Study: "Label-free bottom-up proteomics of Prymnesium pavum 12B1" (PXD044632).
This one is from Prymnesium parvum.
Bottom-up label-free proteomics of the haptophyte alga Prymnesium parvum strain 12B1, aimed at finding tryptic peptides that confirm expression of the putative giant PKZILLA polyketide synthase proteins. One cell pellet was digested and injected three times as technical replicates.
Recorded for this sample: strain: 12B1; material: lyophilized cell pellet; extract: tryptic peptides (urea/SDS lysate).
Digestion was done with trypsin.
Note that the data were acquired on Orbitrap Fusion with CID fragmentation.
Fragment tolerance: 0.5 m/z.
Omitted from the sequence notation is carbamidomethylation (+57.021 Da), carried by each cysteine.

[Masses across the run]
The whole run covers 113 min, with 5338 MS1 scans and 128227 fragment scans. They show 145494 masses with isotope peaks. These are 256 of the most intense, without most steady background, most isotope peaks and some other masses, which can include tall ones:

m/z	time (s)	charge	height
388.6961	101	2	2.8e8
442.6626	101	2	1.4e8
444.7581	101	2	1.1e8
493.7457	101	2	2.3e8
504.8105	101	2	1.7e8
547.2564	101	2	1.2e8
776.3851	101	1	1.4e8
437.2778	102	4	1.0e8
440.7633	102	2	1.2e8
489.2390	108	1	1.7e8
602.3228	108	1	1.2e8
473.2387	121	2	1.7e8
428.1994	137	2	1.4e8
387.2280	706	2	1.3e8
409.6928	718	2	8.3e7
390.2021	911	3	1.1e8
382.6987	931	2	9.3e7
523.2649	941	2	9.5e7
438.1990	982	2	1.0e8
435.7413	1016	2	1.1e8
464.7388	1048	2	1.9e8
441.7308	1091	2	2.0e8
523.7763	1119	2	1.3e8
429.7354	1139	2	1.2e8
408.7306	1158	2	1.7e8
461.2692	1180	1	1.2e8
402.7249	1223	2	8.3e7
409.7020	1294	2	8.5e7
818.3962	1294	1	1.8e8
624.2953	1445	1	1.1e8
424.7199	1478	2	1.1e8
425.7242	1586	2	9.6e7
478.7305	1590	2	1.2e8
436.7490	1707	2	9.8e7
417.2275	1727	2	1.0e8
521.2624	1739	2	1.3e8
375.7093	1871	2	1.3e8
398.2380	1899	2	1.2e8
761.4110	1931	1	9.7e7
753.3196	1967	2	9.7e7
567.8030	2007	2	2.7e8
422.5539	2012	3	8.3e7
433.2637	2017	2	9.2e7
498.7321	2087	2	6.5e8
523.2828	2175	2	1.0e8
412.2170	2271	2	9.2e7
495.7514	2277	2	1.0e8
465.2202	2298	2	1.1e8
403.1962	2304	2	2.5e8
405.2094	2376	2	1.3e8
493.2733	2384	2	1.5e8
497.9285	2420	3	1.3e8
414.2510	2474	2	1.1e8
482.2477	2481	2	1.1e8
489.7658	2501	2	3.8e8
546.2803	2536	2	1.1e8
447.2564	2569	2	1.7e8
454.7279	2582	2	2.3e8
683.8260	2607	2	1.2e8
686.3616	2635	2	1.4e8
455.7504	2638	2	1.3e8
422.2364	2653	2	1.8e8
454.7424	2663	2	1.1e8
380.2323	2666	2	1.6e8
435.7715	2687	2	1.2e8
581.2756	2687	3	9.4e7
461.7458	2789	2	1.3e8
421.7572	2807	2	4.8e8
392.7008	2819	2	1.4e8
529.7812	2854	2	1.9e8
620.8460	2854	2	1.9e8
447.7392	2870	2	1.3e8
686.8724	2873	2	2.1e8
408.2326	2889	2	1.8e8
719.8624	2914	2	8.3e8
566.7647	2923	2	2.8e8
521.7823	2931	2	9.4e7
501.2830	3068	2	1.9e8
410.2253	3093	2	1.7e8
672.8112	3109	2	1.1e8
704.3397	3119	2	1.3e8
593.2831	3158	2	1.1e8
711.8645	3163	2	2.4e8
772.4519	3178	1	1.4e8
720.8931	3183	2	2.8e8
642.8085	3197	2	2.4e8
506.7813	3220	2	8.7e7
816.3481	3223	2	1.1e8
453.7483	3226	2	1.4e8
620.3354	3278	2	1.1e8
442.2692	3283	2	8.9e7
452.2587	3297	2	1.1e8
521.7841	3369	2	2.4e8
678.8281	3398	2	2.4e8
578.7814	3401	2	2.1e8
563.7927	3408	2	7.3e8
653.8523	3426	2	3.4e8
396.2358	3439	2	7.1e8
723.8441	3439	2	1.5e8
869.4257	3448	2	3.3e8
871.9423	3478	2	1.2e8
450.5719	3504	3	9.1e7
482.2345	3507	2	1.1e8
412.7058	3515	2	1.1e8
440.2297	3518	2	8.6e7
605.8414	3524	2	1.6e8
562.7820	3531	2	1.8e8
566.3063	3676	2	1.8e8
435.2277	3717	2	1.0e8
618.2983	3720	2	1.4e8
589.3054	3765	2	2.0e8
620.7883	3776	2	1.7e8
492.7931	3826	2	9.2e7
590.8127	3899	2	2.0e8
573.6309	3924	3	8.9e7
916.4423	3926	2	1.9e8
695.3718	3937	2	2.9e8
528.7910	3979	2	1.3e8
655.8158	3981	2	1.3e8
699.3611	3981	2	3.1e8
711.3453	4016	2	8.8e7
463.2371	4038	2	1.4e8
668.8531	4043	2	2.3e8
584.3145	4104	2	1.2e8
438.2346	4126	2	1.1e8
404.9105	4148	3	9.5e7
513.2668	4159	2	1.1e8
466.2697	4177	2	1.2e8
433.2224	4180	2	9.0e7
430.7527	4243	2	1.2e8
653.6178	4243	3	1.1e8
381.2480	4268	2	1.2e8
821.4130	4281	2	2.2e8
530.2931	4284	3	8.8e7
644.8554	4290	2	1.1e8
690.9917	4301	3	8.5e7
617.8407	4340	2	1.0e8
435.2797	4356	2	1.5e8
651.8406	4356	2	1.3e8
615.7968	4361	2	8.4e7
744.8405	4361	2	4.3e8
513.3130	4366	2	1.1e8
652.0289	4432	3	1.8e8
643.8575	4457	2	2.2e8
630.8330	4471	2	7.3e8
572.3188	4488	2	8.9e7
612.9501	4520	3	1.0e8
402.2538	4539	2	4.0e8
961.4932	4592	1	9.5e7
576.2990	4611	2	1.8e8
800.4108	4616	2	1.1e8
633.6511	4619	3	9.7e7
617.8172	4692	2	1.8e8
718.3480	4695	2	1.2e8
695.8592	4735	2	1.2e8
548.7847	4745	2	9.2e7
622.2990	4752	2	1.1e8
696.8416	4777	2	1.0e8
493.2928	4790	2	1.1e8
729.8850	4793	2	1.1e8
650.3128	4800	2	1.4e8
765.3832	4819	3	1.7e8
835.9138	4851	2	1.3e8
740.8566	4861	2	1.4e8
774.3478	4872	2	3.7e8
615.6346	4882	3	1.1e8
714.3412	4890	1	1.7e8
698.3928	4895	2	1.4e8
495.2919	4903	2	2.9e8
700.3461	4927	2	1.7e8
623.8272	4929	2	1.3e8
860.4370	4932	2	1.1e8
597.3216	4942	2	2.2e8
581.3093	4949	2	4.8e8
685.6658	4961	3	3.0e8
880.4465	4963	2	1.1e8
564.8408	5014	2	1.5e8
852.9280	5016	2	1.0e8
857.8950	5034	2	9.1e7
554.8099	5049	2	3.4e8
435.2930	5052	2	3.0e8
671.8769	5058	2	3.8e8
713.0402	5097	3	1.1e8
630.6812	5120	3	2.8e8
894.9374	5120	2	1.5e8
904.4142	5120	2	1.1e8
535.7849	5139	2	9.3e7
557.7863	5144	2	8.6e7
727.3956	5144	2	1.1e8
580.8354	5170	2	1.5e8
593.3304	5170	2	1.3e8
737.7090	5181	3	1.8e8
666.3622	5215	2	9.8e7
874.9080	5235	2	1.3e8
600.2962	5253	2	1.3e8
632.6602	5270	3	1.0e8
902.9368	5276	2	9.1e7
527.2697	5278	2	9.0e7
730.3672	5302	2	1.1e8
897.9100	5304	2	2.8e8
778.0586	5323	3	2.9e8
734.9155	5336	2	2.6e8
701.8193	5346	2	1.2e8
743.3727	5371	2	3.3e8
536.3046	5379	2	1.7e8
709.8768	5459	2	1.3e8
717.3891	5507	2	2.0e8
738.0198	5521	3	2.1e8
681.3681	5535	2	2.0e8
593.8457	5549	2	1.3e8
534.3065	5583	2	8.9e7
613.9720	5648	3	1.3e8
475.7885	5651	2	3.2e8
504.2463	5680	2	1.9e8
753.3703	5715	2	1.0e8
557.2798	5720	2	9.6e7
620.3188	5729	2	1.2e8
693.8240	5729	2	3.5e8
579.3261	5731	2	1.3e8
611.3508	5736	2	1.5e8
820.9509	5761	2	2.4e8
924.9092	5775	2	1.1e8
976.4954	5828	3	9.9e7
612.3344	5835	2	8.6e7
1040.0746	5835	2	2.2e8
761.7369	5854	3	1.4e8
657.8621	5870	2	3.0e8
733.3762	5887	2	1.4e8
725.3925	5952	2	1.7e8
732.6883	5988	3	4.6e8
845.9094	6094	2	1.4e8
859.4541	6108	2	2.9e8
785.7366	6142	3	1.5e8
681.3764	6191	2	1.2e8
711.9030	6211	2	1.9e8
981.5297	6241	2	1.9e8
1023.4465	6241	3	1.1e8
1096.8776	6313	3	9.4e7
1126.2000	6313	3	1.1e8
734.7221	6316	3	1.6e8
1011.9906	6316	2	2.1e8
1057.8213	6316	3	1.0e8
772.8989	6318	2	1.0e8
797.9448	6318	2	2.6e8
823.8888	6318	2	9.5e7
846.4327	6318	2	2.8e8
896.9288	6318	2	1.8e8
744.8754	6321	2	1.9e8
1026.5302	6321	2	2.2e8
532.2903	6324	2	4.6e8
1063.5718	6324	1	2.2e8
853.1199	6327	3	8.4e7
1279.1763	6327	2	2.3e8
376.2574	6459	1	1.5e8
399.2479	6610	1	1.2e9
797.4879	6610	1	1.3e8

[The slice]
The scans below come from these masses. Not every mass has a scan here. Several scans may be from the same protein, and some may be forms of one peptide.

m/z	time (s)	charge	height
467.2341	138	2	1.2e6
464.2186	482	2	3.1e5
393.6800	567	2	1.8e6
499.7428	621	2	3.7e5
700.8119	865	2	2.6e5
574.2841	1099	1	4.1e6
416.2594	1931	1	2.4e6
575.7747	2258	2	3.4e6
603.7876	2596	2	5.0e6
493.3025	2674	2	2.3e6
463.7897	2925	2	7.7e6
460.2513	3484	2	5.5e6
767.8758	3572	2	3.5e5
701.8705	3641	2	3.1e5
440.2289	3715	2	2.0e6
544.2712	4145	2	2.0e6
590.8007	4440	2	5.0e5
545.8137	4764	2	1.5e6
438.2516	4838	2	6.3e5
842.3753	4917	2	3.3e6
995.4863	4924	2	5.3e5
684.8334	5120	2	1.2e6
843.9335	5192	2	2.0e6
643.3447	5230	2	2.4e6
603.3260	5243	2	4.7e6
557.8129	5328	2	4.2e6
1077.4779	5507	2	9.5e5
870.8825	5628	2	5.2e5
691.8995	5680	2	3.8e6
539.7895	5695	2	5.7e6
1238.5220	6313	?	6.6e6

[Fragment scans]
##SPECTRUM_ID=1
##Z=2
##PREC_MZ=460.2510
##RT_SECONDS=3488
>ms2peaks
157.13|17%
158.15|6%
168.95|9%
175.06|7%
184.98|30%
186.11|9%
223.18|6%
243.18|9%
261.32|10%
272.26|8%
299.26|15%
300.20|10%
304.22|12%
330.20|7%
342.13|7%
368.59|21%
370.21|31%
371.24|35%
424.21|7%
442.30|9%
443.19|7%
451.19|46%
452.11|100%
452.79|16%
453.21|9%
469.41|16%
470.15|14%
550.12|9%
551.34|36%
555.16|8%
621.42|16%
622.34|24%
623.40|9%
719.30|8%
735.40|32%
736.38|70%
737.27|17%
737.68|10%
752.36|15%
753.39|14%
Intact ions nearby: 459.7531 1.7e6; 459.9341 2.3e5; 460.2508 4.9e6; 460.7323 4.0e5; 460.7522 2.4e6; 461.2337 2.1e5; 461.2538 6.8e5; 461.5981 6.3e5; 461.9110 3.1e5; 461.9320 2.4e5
Rank 1: ALNAVFER (0.99)
Labelled peaks:
- 157.13: a2 or y1-H2O
- 175.06: y1
- 299.26: b3
- 304.22: y2
- 370.21: b4
- 452.11: precursor-NH3 2+
- 469.41: b5
- 621.42: y5
- 735.40: y6

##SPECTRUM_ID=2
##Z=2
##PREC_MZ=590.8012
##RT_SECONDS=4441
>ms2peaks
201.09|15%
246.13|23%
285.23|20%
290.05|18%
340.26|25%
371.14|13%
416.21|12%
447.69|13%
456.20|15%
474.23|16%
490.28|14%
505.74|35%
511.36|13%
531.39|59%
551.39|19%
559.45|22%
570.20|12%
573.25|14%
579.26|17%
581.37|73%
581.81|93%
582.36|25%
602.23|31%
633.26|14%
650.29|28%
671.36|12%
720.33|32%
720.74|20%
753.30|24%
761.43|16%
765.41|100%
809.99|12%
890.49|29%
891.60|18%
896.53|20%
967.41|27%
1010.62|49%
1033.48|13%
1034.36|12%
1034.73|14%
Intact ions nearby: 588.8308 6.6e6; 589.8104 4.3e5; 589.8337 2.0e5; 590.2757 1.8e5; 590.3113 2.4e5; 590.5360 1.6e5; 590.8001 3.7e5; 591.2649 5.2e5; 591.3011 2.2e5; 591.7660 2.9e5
Rank 1: GINMYAGDVIK (0.99)
Labelled peaks:
- 285.23: b3
- 416.21: b4
- 456.20: y4-H2O
- 474.23: y4
- 505.74: y9 2+
- 531.39: y5
- 579.26: b5
- 581.81: precursor-H2O 2+
- 602.23: y6
- 633.26: b6-NH3
- 650.29: b6
- 765.41: y7
- 896.53: y8
- 1010.62: y9

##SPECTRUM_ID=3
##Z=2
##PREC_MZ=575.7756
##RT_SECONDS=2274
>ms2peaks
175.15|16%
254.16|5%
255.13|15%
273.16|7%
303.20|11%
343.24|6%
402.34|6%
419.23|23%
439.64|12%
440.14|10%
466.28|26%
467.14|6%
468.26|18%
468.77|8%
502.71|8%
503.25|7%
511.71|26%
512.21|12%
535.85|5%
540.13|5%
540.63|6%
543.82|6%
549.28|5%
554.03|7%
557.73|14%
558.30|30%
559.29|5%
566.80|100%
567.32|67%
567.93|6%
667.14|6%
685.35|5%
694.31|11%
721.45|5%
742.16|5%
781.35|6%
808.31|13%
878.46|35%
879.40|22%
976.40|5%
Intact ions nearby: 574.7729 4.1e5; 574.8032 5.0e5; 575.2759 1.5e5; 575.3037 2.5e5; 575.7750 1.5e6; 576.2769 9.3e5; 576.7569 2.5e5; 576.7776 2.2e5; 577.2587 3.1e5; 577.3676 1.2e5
Rank 1: AGSGPSDLYQR (0.99)
Labelled peaks:
- 175.15: y1
- 255.13: b4-H2O
- 273.16: b4
- 303.20: y2
- 439.64: y7 2+
- 466.28: y3
- 467.14: y3 13C
- 468.26: y8 2+
- 511.71: y9 2+
- 566.80: precursor-H2O 2+
- 685.35: b8
- 694.31: y5
- 781.35: y6
- 878.46: y7
- 879.40: y7 13C
- 976.40: b10

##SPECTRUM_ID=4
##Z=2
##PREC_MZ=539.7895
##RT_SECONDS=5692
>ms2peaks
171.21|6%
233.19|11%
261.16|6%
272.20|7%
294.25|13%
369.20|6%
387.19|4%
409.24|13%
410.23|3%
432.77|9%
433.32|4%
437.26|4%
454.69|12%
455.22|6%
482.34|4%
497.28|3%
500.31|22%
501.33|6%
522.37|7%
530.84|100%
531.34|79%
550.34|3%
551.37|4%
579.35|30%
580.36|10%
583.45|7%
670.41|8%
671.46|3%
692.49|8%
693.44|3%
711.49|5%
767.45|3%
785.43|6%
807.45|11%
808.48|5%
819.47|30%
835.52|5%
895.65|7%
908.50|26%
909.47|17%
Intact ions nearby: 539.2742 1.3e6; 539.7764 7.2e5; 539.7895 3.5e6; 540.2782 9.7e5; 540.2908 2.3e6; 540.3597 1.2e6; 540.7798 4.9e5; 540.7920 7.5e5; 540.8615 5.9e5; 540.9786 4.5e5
Rank 1: GLTDLGLDFK (0.99)
Labelled peaks:
- 171.21: b2
- 272.20: b3
- 294.25: y2
- 369.20: b4-H2O
- 387.19: b4
- 409.24: y3
- 410.23: y3 13C
- 454.69: y8 2+
- 482.34: b5-H2O
- 500.31: b5
- 501.33: b5 13C
- 522.37: y4
- 530.84: precursor-H2O 2+
- 579.35: y5
- 580.36: y5 13C
- 670.41: b7
- 671.46: b7 13C
- 692.49: y6
- 693.44: y6 13C
- 767.45: b8-H2O
- 785.43: b8
- 807.45: y7
- 808.48: y7 13C
- 908.50: y8
- 909.47: y8 13C

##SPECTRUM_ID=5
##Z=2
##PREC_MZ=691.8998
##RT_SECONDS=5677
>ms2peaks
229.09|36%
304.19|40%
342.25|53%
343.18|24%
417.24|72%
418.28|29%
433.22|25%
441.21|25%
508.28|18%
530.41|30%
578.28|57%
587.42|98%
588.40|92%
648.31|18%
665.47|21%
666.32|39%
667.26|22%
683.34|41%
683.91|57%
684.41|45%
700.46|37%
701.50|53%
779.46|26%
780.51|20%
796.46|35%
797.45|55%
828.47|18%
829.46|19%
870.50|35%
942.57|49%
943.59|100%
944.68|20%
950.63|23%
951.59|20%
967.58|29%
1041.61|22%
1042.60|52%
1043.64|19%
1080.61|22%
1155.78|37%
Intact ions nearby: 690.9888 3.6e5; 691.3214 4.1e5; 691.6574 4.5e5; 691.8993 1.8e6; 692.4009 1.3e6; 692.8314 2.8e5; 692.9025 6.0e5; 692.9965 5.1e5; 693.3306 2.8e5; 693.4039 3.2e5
Rank 1: VEIVNQLGLLER (0.99)
Labelled peaks:
- 229.09: b2
- 304.19: y2
- 342.25: b3
- 417.24: y3
- 441.21: b4
- 530.41: y4
- 587.42: y5
- 665.47: b6-H2O
- 700.46: y6
- 779.46: b7-NH3
- 796.46: b7
- 828.47: y7
- 942.57: y8
- 1041.61: y9

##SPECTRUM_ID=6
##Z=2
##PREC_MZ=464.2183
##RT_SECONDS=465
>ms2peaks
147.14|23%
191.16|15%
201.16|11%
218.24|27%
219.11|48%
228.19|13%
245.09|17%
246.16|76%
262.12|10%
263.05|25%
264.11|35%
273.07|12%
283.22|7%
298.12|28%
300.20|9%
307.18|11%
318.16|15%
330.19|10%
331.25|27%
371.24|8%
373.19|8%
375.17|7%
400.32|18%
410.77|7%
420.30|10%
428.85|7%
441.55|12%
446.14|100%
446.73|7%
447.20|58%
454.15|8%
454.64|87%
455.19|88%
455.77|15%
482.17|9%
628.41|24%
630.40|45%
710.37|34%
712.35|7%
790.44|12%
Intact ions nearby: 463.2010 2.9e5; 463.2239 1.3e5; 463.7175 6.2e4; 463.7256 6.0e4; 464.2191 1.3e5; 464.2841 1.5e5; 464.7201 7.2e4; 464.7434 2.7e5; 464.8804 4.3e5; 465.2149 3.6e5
Rank 1: HCPLSDAK (0.98)
Labelled peaks:
- 147.14: y1
- 201.16: y2-NH3
- 218.24: y2
- 298.12: b2
- 420.30: y4
- 455.19: precursor-H2O 2+
- 630.40: y6
- 710.37: b6
- 790.44: y7

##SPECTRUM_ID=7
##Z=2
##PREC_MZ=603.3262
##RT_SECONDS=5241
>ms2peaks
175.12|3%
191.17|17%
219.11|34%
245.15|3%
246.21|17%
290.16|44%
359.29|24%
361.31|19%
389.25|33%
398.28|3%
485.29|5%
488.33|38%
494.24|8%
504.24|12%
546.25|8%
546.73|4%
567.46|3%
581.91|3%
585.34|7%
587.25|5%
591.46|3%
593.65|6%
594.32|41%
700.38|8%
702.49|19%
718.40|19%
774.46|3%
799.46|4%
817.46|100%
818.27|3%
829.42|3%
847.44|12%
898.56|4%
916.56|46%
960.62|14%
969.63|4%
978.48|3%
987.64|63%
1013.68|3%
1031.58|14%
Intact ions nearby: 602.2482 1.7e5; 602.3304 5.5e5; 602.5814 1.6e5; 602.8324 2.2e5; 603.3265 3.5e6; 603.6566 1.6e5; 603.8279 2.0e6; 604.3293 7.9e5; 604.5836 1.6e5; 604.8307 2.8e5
Rank 1: AFAVDTLELAR (0.99)
Labelled peaks:
- 175.12: y1
- 191.17: a2
- 219.11: b2
- 246.21: y2
- 290.16: b3
- 359.29: y3
- 361.31: a4
- 389.25: b4
- 485.29: y9-H2O 2+
- 488.33: y4
- 494.24: y9 2+
- 504.24: b5
- 587.25: b6-H2O
- 594.32: precursor-H2O 2+
- 700.38: b7-H2O
- 702.49: y6
- 718.40: b7
- 799.46: y7-H2O
- 817.46: y7
- 818.27: y7 13C
- 829.42: b8-H2O
- 847.44: b8
- 898.56: y8-H2O
- 916.56: y8
- 960.62: b9
- 969.63: y9-H2O
- 987.64: y9
- 1013.68: b10-H2O
- 1031.58: b10

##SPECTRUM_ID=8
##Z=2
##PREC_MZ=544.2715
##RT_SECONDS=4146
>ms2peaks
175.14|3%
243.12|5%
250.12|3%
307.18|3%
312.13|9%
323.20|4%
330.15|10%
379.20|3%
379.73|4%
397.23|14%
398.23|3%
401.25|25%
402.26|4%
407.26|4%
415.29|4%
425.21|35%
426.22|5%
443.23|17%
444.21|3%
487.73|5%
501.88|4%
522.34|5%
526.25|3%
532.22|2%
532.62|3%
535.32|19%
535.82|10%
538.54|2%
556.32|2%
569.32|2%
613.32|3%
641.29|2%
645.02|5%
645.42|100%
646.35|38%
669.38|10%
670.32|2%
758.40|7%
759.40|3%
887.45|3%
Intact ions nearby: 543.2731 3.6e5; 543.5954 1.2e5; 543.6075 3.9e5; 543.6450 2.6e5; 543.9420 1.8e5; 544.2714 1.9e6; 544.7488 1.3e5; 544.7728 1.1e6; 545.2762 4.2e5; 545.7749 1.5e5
Rank 1: EAELPFPER (0.90)
Labelled peaks:
- 175.14: y1
- 312.13: b3-H2O
- 323.20: y5 2+
- 330.15: b3
- 379.73: y6 2+
- 401.25: y3
- 402.26: y3 13C
- 415.29: a4
- 425.21: b4-H2O
- 426.22: b4-H2O 13C
- 443.23: b4
- 522.34: b5-H2O
- 535.32: precursor-H2O 2+
- 645.42: y5
- 646.35: y5 13C
- 669.38: b6-H2O
- 670.32: b6-H2O 13C
- 758.40: y6
- 759.40: y6 13C
- 887.45: y7

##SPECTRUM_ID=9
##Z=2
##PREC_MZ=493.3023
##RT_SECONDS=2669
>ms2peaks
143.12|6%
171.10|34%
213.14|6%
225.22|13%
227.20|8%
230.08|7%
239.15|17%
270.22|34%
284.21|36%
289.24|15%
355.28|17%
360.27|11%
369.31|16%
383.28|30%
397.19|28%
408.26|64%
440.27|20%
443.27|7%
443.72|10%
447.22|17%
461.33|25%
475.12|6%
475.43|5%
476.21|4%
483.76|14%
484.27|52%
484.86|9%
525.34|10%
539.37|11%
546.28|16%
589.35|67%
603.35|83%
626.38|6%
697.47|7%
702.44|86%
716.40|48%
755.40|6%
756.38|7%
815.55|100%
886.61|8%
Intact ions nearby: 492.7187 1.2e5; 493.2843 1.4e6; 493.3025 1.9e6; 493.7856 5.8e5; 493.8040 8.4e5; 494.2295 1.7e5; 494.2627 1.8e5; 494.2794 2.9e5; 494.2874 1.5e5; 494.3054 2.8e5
Rank 1: VAILQTAAAK (0.99)
Labelled peaks:
- 143.12: a2
- 171.10: b2
- 284.21: b3
- 289.24: y3
- 360.27: y4
- 369.31: a4
- 397.19: b4
- 408.26: y8 2+
- 443.27: y5-H2O
- 443.72: y9 2+
- 461.33: y5
- 484.27: precursor-H2O 2+
- 525.34: b5
- 589.35: y6
- 626.38: b6
- 697.47: b7
- 702.44: y7
- 815.55: y8
- 886.61: y9

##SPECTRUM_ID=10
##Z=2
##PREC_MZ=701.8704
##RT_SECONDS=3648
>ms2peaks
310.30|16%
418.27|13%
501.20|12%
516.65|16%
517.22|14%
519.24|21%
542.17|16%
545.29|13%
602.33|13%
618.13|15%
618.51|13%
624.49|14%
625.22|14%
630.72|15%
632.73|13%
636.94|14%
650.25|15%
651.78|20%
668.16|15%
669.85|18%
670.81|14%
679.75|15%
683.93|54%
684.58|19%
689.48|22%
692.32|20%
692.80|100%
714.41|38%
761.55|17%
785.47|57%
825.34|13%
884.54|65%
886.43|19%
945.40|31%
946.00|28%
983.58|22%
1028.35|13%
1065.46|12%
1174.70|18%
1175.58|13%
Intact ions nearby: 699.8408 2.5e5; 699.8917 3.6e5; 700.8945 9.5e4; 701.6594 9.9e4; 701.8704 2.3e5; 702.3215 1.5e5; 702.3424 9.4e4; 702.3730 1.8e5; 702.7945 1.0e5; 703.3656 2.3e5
Rank 1: SSSSAVVAPVLEEK (0.90)
Labelled peaks:
- 501.20: b6-H2O
- 519.24: b6
- 689.48: b8
- 692.80: precursor-H2O 2+
- 714.41: y6
- 785.47: y7
- 884.54: y8
- 983.58: y9

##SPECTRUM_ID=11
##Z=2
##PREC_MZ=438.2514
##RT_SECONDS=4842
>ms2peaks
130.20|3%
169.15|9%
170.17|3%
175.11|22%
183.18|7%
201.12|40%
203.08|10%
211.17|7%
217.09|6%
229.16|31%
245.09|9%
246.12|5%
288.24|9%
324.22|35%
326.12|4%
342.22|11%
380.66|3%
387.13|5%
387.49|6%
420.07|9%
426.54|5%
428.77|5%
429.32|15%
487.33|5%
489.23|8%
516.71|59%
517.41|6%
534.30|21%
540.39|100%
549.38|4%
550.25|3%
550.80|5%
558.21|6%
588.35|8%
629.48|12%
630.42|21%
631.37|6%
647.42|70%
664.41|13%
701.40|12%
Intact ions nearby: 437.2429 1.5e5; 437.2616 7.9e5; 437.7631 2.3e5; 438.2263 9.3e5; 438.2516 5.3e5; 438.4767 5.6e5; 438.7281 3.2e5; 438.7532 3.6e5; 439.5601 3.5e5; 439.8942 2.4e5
Rank 1: DILM[+15.9949]VIR (0.99)
Labelled peaks:
- 175.11: y1
- 201.12: a2
- 211.17: b2-H2O
- 229.16: b2
- 288.24: y2
- 324.22: b3-H2O or y5 2+
- 342.22: b3
- 380.66: y6 2+
- 429.32: precursor-H2O 2+
- 489.23: b4
- 534.30: y4
- 588.35: b5
- 630.42: y5-NH3
- 631.37: y5-NH3 13C
- 647.42: y5
- 701.40: b6

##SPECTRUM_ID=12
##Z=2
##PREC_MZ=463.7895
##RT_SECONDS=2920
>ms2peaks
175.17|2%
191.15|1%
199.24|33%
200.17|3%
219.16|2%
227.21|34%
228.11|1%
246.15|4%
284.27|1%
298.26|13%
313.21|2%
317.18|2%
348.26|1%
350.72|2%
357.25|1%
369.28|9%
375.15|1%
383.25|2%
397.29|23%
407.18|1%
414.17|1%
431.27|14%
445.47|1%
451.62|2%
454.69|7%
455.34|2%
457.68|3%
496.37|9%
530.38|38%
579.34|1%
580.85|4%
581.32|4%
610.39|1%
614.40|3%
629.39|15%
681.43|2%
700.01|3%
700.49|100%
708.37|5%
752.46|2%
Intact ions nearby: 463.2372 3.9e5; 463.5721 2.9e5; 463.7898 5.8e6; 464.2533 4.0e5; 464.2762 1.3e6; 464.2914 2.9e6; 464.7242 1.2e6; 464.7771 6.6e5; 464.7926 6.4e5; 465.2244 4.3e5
Rank 1: LIAVVNAAR (0.99)
Labelled peaks:
- 175.17: y1
- 199.24: a2
- 227.21: b2
- 246.15: y2
- 298.26: b3
- 317.18: y3
- 369.28: a4
- 397.29: b4
- 431.27: y4
- 496.37: b5
- 530.38: y5
- 610.39: b6
- 629.39: y6
- 681.43: b7
- 700.49: y7
- 752.46: b8

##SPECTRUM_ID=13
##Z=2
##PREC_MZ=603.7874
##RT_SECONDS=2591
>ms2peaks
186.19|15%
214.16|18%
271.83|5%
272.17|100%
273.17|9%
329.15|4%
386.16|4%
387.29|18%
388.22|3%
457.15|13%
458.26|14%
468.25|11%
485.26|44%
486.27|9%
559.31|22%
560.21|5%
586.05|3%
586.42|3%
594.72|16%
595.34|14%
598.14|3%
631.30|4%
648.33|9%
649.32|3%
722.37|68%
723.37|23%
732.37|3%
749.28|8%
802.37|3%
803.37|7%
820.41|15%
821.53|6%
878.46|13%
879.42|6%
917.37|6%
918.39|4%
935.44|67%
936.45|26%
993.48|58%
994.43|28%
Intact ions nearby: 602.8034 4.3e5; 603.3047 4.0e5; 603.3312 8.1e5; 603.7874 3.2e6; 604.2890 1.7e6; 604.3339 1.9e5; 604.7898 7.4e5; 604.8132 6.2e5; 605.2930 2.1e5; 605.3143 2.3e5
Rank 1: NVDGVYTADPR (0.99)
Labelled peaks:
- 186.19: a2
- 214.16: b2
- 272.17: y2
- 329.15: b3
- 386.16: b4
- 387.29: y3
- 388.22: y3 13C
- 458.26: y4
- 468.25: b5-NH3
- 485.26: b5
- 486.27: b5 13C
- 559.31: y5
- 560.21: y5 13C
- 594.72: precursor-H2O 2+
- 631.30: b6-NH3
- 648.33: b6
- 649.32: b6 13C
- 722.37: y6
- 723.37: y6 13C
- 732.37: b7-NH3
- 749.28: b7
- 802.37: b8-H2O
- 820.41: b8
- 878.46: y8
- 879.42: y8 13C
- 917.37: b9-H2O
- 935.44: b9
- 936.45: b9 13C
- 993.48: y9
- 994.43: y9 13C

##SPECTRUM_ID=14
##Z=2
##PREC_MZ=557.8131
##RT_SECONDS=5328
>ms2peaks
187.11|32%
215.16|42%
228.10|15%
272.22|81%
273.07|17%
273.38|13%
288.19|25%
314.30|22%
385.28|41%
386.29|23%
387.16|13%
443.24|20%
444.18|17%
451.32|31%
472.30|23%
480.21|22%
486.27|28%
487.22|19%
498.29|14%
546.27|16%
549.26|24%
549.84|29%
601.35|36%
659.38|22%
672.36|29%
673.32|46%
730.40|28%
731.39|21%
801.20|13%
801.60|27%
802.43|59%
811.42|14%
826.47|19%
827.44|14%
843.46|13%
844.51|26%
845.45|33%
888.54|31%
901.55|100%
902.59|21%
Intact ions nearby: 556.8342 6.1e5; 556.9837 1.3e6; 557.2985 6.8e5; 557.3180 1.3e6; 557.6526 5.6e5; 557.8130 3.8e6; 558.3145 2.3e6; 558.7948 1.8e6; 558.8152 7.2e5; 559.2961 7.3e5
Rank 1: TLVEWTIPR (0.99)
Labelled peaks:
- 187.11: a2
- 215.16: b2
- 272.22: y2
- 314.30: b3
- 385.28: y3
- 443.24: b4
- 486.27: y4
- 672.36: y5
- 730.40: b6
- 843.46: b7

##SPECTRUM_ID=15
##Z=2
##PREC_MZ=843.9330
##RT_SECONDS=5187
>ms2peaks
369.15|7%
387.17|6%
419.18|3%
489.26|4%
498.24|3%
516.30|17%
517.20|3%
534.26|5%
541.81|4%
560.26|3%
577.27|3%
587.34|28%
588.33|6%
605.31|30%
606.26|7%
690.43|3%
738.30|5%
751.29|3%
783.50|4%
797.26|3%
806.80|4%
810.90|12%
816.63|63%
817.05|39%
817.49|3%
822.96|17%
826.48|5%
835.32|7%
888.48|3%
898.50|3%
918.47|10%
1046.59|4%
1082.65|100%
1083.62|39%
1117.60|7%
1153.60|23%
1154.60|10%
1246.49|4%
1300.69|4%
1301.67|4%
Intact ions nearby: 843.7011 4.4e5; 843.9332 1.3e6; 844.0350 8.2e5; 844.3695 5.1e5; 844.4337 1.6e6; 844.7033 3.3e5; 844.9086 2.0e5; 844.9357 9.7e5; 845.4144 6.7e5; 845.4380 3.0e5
Rank 1: SVEAFAPPVVEAESVR (0.90)
Labelled peaks:
- 369.15: b4-H2O
- 387.17: b4
- 516.30: b5-H2O
- 534.26: b5
- 541.81: y10 2+
- 587.34: b6-H2O
- 588.33: b6-H2O 13C
- 605.31: b6
- 606.26: b6 13C
- 690.43: y6
- 888.48: y8
- 898.50: b9
- 1082.65: y10
- 1083.62: y10 13C
- 1153.60: y11
- 1154.60: y11 13C
- 1300.69: y12

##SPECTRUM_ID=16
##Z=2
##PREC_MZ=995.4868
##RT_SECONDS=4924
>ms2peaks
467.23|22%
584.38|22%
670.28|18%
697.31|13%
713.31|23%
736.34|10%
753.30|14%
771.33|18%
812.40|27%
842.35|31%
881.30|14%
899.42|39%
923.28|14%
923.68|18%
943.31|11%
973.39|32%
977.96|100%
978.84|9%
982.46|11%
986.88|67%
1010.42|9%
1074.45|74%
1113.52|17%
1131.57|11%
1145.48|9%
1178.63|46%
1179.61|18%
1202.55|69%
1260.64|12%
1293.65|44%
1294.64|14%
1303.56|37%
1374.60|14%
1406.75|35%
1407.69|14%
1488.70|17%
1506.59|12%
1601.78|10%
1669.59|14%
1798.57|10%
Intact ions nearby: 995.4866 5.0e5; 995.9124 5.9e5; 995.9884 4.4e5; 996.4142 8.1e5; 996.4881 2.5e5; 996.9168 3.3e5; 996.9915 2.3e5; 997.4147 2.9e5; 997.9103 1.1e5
Rank 1: AGDVGAIIDPASPGDSSYAVK (0.90)
Labelled peaks:
- 584.38: b7
- 697.31: b8
- 812.40: b9
- 923.68: y9
- 986.88: precursor-H2O 2+
- 1010.42: y10
- 1178.63: y12
- 1179.61: y12 13C
- 1293.65: y13
- 1294.64: y13 13C
- 1406.75: y14
- 1407.69: y14 13C

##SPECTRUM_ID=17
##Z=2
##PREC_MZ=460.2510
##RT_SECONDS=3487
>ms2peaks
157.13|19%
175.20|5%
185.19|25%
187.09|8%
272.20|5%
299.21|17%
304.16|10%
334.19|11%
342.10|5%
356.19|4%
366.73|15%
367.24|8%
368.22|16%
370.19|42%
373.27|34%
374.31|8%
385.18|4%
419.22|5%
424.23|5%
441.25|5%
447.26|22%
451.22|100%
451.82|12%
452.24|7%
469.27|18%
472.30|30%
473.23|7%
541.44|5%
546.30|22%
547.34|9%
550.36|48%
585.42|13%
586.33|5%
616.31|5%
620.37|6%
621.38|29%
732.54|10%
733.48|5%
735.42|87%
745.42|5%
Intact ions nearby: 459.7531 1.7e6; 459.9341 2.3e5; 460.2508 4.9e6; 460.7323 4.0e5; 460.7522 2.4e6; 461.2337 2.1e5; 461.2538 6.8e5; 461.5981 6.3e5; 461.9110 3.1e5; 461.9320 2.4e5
Same precursor as scan 1 and at about the same time. Recurring here: that scan's b3, b4, b5, y1, y2, y5 and y6.
Rank 1: ALNAVFER (0.99)
Labelled peaks:
- 157.13: a2 or y1-H2O
- 175.20: y1
- 185.19: b2
- 299.21: b3
- 304.16: y2
- 368.22: y6 2+
- 370.19: b4
- 441.25: a5
- 469.27: b5
- 550.36: y4
- 616.31: b6
- 621.38: y5
- 735.42: y6
- 745.42: b7

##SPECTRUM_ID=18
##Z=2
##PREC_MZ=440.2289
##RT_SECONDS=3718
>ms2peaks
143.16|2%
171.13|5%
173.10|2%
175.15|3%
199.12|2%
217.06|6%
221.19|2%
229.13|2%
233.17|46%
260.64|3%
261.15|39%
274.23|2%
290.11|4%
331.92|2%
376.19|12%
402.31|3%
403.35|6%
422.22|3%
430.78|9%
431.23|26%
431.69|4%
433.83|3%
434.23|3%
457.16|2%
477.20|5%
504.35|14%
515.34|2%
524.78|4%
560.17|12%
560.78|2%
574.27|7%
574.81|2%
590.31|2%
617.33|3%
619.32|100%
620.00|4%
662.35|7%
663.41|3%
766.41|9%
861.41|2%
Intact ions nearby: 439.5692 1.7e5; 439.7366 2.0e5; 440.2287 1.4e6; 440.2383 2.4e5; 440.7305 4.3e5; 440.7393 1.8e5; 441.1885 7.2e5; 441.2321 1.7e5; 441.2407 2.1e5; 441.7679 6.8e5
Rank 1: LFDTLDR (0.99)
Labelled peaks:
- 175.15: y1
- 233.17: a2
- 261.15: b2
- 290.11: y2
- 376.19: b3
- 403.35: y3
- 431.23: precursor-H2O 2+
- 477.20: b4
- 504.35: y4
- 590.31: b5
- 619.32: y5
- 766.41: y6

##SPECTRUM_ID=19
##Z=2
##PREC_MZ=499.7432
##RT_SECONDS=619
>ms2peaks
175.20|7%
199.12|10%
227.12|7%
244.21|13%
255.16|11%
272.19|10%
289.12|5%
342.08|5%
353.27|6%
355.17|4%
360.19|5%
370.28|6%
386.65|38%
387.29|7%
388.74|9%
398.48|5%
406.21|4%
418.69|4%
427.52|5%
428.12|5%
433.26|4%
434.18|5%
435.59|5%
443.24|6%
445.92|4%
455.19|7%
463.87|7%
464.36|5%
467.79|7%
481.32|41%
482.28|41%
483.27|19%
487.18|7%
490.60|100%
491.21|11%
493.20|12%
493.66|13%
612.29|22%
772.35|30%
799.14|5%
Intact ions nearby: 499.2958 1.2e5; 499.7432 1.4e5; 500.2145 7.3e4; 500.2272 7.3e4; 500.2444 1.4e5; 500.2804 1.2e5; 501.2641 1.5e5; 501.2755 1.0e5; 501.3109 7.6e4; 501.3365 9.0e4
Rank 1: LLCEGHNR (0.95)
Labelled peaks:
- 175.20: y1
- 199.12: a2
- 227.12: b2
- 272.19: y2-NH3
- 289.12: y2
- 386.65: y6 2+
- 387.29: b3
- 443.24: y7 2+
- 483.27: y4
- 490.60: precursor-H2O 2+
- 612.29: y5
- 772.35: y6

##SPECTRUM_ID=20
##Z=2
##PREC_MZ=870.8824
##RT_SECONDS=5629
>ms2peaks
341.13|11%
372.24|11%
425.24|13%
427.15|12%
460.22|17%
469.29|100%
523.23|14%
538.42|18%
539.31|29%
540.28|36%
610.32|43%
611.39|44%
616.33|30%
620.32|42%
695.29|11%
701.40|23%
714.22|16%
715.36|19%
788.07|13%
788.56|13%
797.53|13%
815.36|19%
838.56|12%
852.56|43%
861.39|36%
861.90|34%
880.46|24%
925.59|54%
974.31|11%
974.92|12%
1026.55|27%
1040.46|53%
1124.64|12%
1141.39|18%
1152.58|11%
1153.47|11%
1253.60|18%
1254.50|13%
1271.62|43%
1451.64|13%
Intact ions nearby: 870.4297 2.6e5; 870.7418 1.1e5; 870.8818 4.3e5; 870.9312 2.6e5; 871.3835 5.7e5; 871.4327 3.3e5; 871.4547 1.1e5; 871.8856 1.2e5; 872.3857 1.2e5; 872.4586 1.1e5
Rank 1: DQTENLCFICGIDR (0.90)
Labelled peaks:
- 460.22: y4
- 620.32: y5
- 701.40: b6
- 715.36: y6-H2O
- 861.39: b7
- 861.90: precursor-H2O 2+
- 880.46: y7
- 1040.46: y8
- 1253.60: a10
- 1451.64: b12

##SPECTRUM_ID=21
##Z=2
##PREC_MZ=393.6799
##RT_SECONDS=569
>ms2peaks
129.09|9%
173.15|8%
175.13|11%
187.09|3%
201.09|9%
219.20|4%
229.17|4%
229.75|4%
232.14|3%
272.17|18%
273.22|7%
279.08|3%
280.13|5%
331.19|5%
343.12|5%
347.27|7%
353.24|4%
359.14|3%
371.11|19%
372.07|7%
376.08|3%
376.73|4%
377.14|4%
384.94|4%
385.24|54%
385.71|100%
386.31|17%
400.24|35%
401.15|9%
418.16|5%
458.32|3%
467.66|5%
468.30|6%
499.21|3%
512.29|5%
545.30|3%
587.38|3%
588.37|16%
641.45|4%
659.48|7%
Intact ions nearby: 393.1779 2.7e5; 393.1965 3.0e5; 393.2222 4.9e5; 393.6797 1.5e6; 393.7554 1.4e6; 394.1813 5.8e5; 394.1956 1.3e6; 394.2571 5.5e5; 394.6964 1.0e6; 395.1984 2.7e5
Rank 1: no reliable match

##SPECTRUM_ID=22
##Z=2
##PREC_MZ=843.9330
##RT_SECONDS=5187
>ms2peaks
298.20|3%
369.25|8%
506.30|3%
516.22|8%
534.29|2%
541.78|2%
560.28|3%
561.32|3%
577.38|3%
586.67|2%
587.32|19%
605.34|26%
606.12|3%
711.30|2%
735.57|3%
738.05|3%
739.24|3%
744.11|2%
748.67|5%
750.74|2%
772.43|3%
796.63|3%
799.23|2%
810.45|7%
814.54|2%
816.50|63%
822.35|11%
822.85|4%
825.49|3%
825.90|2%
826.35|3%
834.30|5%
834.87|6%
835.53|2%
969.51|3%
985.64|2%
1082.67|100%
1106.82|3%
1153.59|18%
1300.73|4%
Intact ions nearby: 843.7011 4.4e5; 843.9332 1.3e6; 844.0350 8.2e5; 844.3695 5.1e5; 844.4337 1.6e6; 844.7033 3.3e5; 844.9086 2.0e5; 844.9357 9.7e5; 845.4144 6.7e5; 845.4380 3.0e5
The same precursor as scan 15 and at about the same time. The peaks in common include that scan's b5, b6, y10, y10 2+, y11 and y12.
Rank 1: SVEAFAPPVVEAESVR (0.90)
Labelled peaks:
- 298.20: b3-H2O
- 369.25: b4-H2O
- 506.30: a5
- 516.22: b5-H2O
- 534.29: b5
- 541.78: y10 2+
- 587.32: b6-H2O
- 605.34: b6
- 772.43: y7-NH3
- 969.51: a10
- 985.64: y9
- 1082.67: y10
- 1153.59: y11
- 1300.73: y12

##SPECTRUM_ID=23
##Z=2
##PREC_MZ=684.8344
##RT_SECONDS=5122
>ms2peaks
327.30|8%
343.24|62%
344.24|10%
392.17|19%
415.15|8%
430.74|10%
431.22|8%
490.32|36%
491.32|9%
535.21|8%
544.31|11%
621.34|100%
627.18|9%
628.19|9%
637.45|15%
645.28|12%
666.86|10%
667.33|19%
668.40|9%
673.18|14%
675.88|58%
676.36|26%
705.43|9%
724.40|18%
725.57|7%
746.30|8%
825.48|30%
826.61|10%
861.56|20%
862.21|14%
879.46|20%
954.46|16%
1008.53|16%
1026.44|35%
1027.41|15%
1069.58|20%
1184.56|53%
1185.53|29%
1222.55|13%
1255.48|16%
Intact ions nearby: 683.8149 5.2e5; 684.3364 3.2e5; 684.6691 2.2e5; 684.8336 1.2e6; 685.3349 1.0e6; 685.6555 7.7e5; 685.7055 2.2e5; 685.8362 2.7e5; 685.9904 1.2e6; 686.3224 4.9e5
Rank 1: IADDETSFFPVK (0.99)
Labelled peaks:
- 343.24: y3
- 415.15: b4
- 490.32: y4
- 491.32: y4 13C
- 535.21: y9 2+
- 544.31: b5
- 627.18: b6-H2O
- 637.45: y5
- 645.28: b6
- 675.88: precursor-H2O 2+
- 724.40: y6
- 725.57: y6 13C
- 825.48: y7
- 826.61: y7 13C
- 879.46: b8
- 954.46: y8
- 1008.53: b9-H2O
- 1026.44: b9
- 1027.41: b9 13C
- 1069.58: y9
- 1184.56: y10
- 1185.53: y10 13C
- 1222.55: b11
- 1255.48: y11

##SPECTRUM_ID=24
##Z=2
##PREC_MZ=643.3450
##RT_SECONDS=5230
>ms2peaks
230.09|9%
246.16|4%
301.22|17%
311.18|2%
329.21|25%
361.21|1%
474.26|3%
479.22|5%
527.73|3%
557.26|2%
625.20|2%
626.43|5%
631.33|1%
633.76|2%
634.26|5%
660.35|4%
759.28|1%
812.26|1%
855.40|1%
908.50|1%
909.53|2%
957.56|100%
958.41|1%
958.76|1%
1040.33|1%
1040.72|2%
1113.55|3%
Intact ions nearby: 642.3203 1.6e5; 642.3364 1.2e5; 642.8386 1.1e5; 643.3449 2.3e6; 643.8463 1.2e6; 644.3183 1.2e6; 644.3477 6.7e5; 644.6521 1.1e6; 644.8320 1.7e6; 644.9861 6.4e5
Rank 1: TAGVPTVWLDAR (0.99)
Labelled peaks:
- 230.09: b3
- 246.16: y2
- 301.22: a4
- 311.18: b4-H2O
- 329.21: b4
- 361.21: y3
- 474.26: y4
- 479.22: y8 2+
- 626.43: b7
- 634.26: precursor-H2O 2+
- 660.35: y5
- 957.56: y8
- 958.41: y8 13C
- 1113.55: y10

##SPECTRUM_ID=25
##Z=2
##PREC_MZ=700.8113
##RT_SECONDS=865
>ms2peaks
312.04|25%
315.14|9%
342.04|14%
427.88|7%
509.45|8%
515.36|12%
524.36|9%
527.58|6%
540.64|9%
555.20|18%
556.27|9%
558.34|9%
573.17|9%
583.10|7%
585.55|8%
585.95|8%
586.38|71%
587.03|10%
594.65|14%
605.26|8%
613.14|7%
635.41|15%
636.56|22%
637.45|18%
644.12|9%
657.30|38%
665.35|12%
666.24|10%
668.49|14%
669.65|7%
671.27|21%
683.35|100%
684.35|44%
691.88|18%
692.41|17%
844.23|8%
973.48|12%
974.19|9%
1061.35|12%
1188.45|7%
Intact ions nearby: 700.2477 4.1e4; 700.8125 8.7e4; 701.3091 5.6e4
Rank 1: LVQSECEGADHR (0.99)
Labelled peaks:
- 312.04: y2
- 555.20: y5
- 556.27: y5 13C
- 585.95: y10-H2O 2+
- 594.65: y10 2+
- 684.35: y6
- 691.88: precursor-H2O 2+
- 844.23: y7
- 973.48: y8
- 974.19: b9
- 1188.45: y10

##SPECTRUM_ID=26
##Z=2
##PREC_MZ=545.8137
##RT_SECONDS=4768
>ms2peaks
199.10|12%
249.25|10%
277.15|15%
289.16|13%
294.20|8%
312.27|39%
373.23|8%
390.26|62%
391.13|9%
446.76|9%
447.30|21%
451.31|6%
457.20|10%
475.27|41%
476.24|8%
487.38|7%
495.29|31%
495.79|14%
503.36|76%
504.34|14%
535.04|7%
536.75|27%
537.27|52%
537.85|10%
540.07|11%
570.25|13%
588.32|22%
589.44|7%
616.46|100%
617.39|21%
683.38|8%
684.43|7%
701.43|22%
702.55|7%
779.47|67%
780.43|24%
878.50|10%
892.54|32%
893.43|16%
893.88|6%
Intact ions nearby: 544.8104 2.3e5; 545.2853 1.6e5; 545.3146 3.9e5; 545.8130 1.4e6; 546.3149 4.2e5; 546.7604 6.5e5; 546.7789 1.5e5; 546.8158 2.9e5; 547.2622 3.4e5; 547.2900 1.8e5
Rank 1: TPLYLLTNR (0.99)
Labelled peaks:
- 199.10: b2
- 289.16: y2
- 294.20: b3-H2O
- 312.27: b3
- 373.23: y3-NH3
- 390.26: y3
- 391.13: y3 13C
- 446.76: y7 2+
- 457.20: b4-H2O
- 475.27: b4
- 476.24: b4 13C
- 495.29: y8 2+
- 503.36: y4
- 504.34: y4 13C
- 536.75: precursor-H2O 2+
- 570.25: b5-H2O
- 588.32: b5
- 589.44: b5 13C
- 616.46: y5
- 617.39: y5 13C
- 683.38: b6-H2O
- 701.43: b6
- 702.55: b6 13C
- 779.47: y6
- 780.43: y6 13C
- 892.54: y7
- 893.43: y7 13C

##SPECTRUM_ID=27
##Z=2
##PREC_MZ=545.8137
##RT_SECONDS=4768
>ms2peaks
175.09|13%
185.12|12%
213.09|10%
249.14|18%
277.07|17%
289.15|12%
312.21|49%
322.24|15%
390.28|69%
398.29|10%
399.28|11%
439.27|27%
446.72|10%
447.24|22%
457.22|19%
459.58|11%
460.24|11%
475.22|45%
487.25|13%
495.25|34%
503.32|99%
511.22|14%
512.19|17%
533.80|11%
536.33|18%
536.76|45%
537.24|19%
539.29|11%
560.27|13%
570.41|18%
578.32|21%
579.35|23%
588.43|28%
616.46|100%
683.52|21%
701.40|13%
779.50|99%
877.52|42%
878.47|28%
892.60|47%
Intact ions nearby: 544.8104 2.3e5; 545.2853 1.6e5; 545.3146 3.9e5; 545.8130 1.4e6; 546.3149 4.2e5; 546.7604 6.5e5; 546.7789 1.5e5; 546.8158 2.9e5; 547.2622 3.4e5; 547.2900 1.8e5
Same precursor as scan 26 and at about the same time. The peaks in common include that scan's b6, y2, y3, y4, y5, y6, y7 and y8 2+.
Rank 1: TPLYLLTNR (0.99)
Labelled peaks:
- 175.09: y1
- 289.15: y2
- 312.21: b3
- 390.28: y3
- 457.22: b4-H2O
- 475.22: b4
- 495.25: y8 2+
- 503.32: y4
- 536.76: precursor-H2O 2+
- 570.41: b5-H2O
- 588.43: b5
- 616.46: y5
- 683.52: b6-H2O
- 701.40: b6
- 779.50: y6
- 892.60: y7

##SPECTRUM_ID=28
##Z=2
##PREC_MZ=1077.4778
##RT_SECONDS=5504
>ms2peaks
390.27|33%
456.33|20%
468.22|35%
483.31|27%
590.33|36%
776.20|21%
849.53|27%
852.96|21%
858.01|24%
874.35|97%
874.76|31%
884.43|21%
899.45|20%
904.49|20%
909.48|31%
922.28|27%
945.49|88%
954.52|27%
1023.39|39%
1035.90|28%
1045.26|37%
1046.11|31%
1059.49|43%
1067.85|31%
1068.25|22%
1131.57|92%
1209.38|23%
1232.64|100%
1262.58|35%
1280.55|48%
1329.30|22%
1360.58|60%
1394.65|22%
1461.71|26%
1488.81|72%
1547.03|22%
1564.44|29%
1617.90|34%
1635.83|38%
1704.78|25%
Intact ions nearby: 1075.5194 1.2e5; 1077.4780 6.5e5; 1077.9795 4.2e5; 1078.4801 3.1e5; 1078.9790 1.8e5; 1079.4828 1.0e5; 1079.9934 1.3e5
Rank 1: ACSMSEGAQTWAGQVAEAATK (0.99)
Labelled peaks:
- 390.27: y4
- 590.33: y6
- 776.20: b8-H2O
- 852.96: y17 2+
- 874.35: y9
- 904.49: b9-H2O
- 922.28: b9
- 945.49: y10
- 1023.39: b10
- 1068.25: precursor-H2O 2+
- 1131.57: y11
- 1209.38: b11
- 1232.64: y12
- 1262.58: b12-H2O
- 1280.55: b12
- 1360.58: y13
- 1488.81: y15
- 1564.44: b15
- 1617.90: y16
- 1635.83: b16
- 1704.78: y17

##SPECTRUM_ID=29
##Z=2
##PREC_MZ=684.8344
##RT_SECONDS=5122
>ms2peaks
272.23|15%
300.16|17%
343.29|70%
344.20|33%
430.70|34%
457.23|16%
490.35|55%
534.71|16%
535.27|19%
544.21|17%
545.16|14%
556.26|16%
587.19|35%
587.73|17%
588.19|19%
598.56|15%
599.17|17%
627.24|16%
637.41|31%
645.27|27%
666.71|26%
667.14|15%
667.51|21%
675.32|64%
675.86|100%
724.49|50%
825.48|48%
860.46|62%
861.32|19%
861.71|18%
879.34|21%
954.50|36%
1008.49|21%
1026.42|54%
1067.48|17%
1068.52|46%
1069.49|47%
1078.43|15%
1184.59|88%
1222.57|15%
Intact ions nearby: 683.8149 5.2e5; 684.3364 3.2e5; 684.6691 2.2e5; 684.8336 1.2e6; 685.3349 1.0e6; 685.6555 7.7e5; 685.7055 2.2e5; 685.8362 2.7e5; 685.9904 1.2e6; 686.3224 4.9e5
Same precursor as scan 23 and at about the same time. Recurring here: scan 23's y4, y5, y6, y7, y8, y9, y9 2+ and y10.
Rank 1: IADDETSFFPVK (0.99)
Labelled peaks:
- 272.23: a3
- 300.16: b3
- 343.29: y3
- 490.35: y4
- 535.27: y9 2+
- 544.21: b5
- 627.24: b6-H2O
- 637.41: y5
- 645.27: b6
- 675.86: precursor-H2O 2+
- 724.49: y6
- 825.48: y7
- 879.34: b8
- 954.50: y8
- 1008.49: b9-H2O
- 1026.42: b9
- 1069.49: y9
- 1184.59: y10
- 1222.57: b11

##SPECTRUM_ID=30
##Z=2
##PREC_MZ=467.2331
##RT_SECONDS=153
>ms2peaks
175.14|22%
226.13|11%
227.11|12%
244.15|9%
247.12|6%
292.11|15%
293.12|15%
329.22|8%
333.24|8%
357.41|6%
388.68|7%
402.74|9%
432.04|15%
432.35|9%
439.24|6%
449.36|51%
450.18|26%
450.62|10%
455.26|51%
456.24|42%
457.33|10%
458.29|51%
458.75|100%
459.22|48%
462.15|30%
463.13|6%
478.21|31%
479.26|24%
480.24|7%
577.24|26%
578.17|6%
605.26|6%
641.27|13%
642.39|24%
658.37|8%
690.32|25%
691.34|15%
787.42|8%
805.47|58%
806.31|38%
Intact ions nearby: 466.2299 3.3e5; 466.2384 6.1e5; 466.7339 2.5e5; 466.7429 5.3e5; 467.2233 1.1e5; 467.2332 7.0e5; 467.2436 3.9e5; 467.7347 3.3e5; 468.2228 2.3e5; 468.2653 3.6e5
Rank 1: KDIDESAR (0.99)
Labelled peaks:
- 175.14: y1
- 226.13: b2-H2O
- 227.11: b2-NH3
- 244.15: b2
- 329.22: a3
- 333.24: y3
- 458.29: precursor-H2O 2+
- 462.15: y4
- 463.13: y4 13C
- 577.24: y5
- 578.17: y5 13C
- 690.32: y6
- 787.42: y7-H2O
- 805.47: y7
- 806.31: y7 13C

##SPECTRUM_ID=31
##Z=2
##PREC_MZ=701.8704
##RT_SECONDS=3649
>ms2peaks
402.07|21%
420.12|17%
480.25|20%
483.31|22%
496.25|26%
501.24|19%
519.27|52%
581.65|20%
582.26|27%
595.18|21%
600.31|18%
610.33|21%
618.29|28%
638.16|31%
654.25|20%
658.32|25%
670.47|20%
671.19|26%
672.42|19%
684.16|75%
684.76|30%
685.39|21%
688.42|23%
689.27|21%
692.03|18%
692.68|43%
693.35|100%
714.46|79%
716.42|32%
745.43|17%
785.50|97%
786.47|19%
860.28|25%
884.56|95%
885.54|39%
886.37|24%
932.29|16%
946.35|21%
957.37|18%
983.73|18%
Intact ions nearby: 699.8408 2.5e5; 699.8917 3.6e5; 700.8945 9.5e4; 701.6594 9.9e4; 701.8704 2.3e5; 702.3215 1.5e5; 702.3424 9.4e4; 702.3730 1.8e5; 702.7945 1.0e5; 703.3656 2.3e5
Same precursor as scan 10 and at about the same time. Shared peaks include that scan's b6, y6, y7, y8 and y9.
Rank 1: SSSSAVVAPVLEEK (0.99)
Labelled peaks:
- 420.12: b5
- 501.24: b6-H2O
- 519.27: b6
- 600.31: b7-H2O
- 618.29: b7
- 693.35: precursor-H2O 2+
- 714.46: y6
- 785.50: y7
- 884.56: y8
- 983.73: y9

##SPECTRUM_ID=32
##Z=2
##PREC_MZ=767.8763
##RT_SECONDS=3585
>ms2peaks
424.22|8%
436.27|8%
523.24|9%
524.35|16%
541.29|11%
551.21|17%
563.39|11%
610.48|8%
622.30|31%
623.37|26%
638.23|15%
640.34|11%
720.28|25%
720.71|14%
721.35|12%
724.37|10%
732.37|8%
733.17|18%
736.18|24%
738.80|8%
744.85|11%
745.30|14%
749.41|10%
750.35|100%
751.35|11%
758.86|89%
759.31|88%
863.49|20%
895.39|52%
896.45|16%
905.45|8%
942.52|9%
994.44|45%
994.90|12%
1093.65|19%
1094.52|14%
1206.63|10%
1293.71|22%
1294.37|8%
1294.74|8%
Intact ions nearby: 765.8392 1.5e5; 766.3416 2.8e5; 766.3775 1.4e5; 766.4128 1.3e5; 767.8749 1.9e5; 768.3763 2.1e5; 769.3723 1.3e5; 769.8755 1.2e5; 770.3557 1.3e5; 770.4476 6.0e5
Rank 1: QISIVVEQSDCTR (0.99)
Labelled peaks:
- 424.22: b4-H2O
- 436.27: y3
- 523.24: b5-H2O
- 524.35: b5-NH3
- 541.29: b5
- 551.21: y4
- 622.30: b6-H2O
- 638.23: y5
- 640.34: b6
- 749.41: y6-NH3
- 758.86: precursor-H2O 2+
- 895.39: y7
- 896.45: y7 13C
- 994.44: y8
- 1093.65: y9
- 1094.52: y9 13C
- 1206.63: y10
- 1293.71: y11

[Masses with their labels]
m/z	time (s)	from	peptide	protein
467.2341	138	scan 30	KDIDESAR	ACT domain-containing protein (A0AB34JAN3)
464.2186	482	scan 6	HCPLSDAK	MIR domain-containing protein (A0AB34K5R9)
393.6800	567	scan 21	unassigned	-
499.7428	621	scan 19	LLCEGHNR	MIR domain-containing protein (A0AB34K5R9)
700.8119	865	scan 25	LVQSECEGADHR	MIR domain-containing protein (A0AB34K5R9)
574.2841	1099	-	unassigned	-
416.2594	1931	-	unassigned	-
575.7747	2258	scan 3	AGSGPSDLYQR	ACT domain-containing protein (A0AB34JAN3)
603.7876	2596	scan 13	NVDGVYTADPR	ACT domain-containing protein (A0AB34JAN3)
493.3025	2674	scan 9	VAILQTAAAK	MIR domain-containing protein (A0AB34K5R9)
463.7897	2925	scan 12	LIAVVNAAR	ACT domain-containing protein (A0AB34JAN3)
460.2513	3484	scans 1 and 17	ALNAVFER	ACT domain-containing protein (A0AB34JAN3)
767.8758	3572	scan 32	QISIVVEQSDCTR	ACT domain-containing protein (A0AB34JAN3)
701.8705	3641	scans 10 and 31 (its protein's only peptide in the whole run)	SSSSAVVAPVLEEK	WW domain-containing protein (A0AB34J735) (rests on one peptide)
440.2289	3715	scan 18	LFDTLDR	MIR domain-containing protein (A0AB34K5R9)
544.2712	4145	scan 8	EAELPFPER	MIR domain-containing protein (A0AB34K5R9)
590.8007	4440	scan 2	GINMYAGDVIK	Guanylate cyclase domain-containing protein (A0AB34JTH9)
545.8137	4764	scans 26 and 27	TPLYLLTNR	MIR domain-containing protein (A0AB34K5R9)
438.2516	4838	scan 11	DILM[+15.9949]VIR	ACT domain-containing protein (A0AB34JAN3)
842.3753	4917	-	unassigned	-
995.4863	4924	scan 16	AGDVGAIIDPASPGDSSYAVK	MIR domain-containing protein (A0AB34K5R9)
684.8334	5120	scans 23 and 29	IADDETSFFPVK	MIR domain-containing protein (A0AB34K5R9)
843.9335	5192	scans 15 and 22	SVEAFAPPVVEAESVR	MIR domain-containing protein (A0AB34K5R9)
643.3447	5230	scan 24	TAGVPTVWLDAR	ACT domain-containing protein (A0AB34JAN3)
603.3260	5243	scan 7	AFAVDTLELAR	MIR domain-containing protein (A0AB34K5R9)
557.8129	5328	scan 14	TLVEWTIPR	ACT domain-containing protein (A0AB34JAN3)
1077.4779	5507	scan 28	ACSMSEGAQTWAGQVAEAATK	ACT domain-containing protein (A0AB34JAN3)
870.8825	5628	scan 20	DQTENLCFICGIDR	MIR domain-containing protein (A0AB34K5R9)
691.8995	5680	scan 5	VEIVNQLGLLER	MIR domain-containing protein (A0AB34K5R9)
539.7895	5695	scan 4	GLTDLGLDFK	ACT domain-containing protein (A0AB34JAN3)
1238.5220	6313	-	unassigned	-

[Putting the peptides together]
- Scans 1, 3, 4, 11, 12, 13, 14, 17, 24, 28, 30 and 32: 11 peptides of ACT domain-containing protein (AB1Y20_003357, A0AB34JAN3). These scans cover residues 113-129, 164-170, 204-215, 315-325, 386-406, 490-497, 555-567, 620-629, 714-724 and 961-969 of its 971 residues.
- Scans 5, 6, 7, 8, 9, 15, 16, 18, 19, 20, 22, 23, 25, 26, 27 and 29: 13 peptides of MIR domain-containing protein (AB1Y20_000761, A0AB34K5R9). These scans cover residues 1860-1887, 1956-1962, 1978-1985, 1996-2007, 2042-2051, 2109-2120, 2297-2305, 2412-2432, 2471-2484, 2533-2544 and 2611-2626 of its 2629 residues.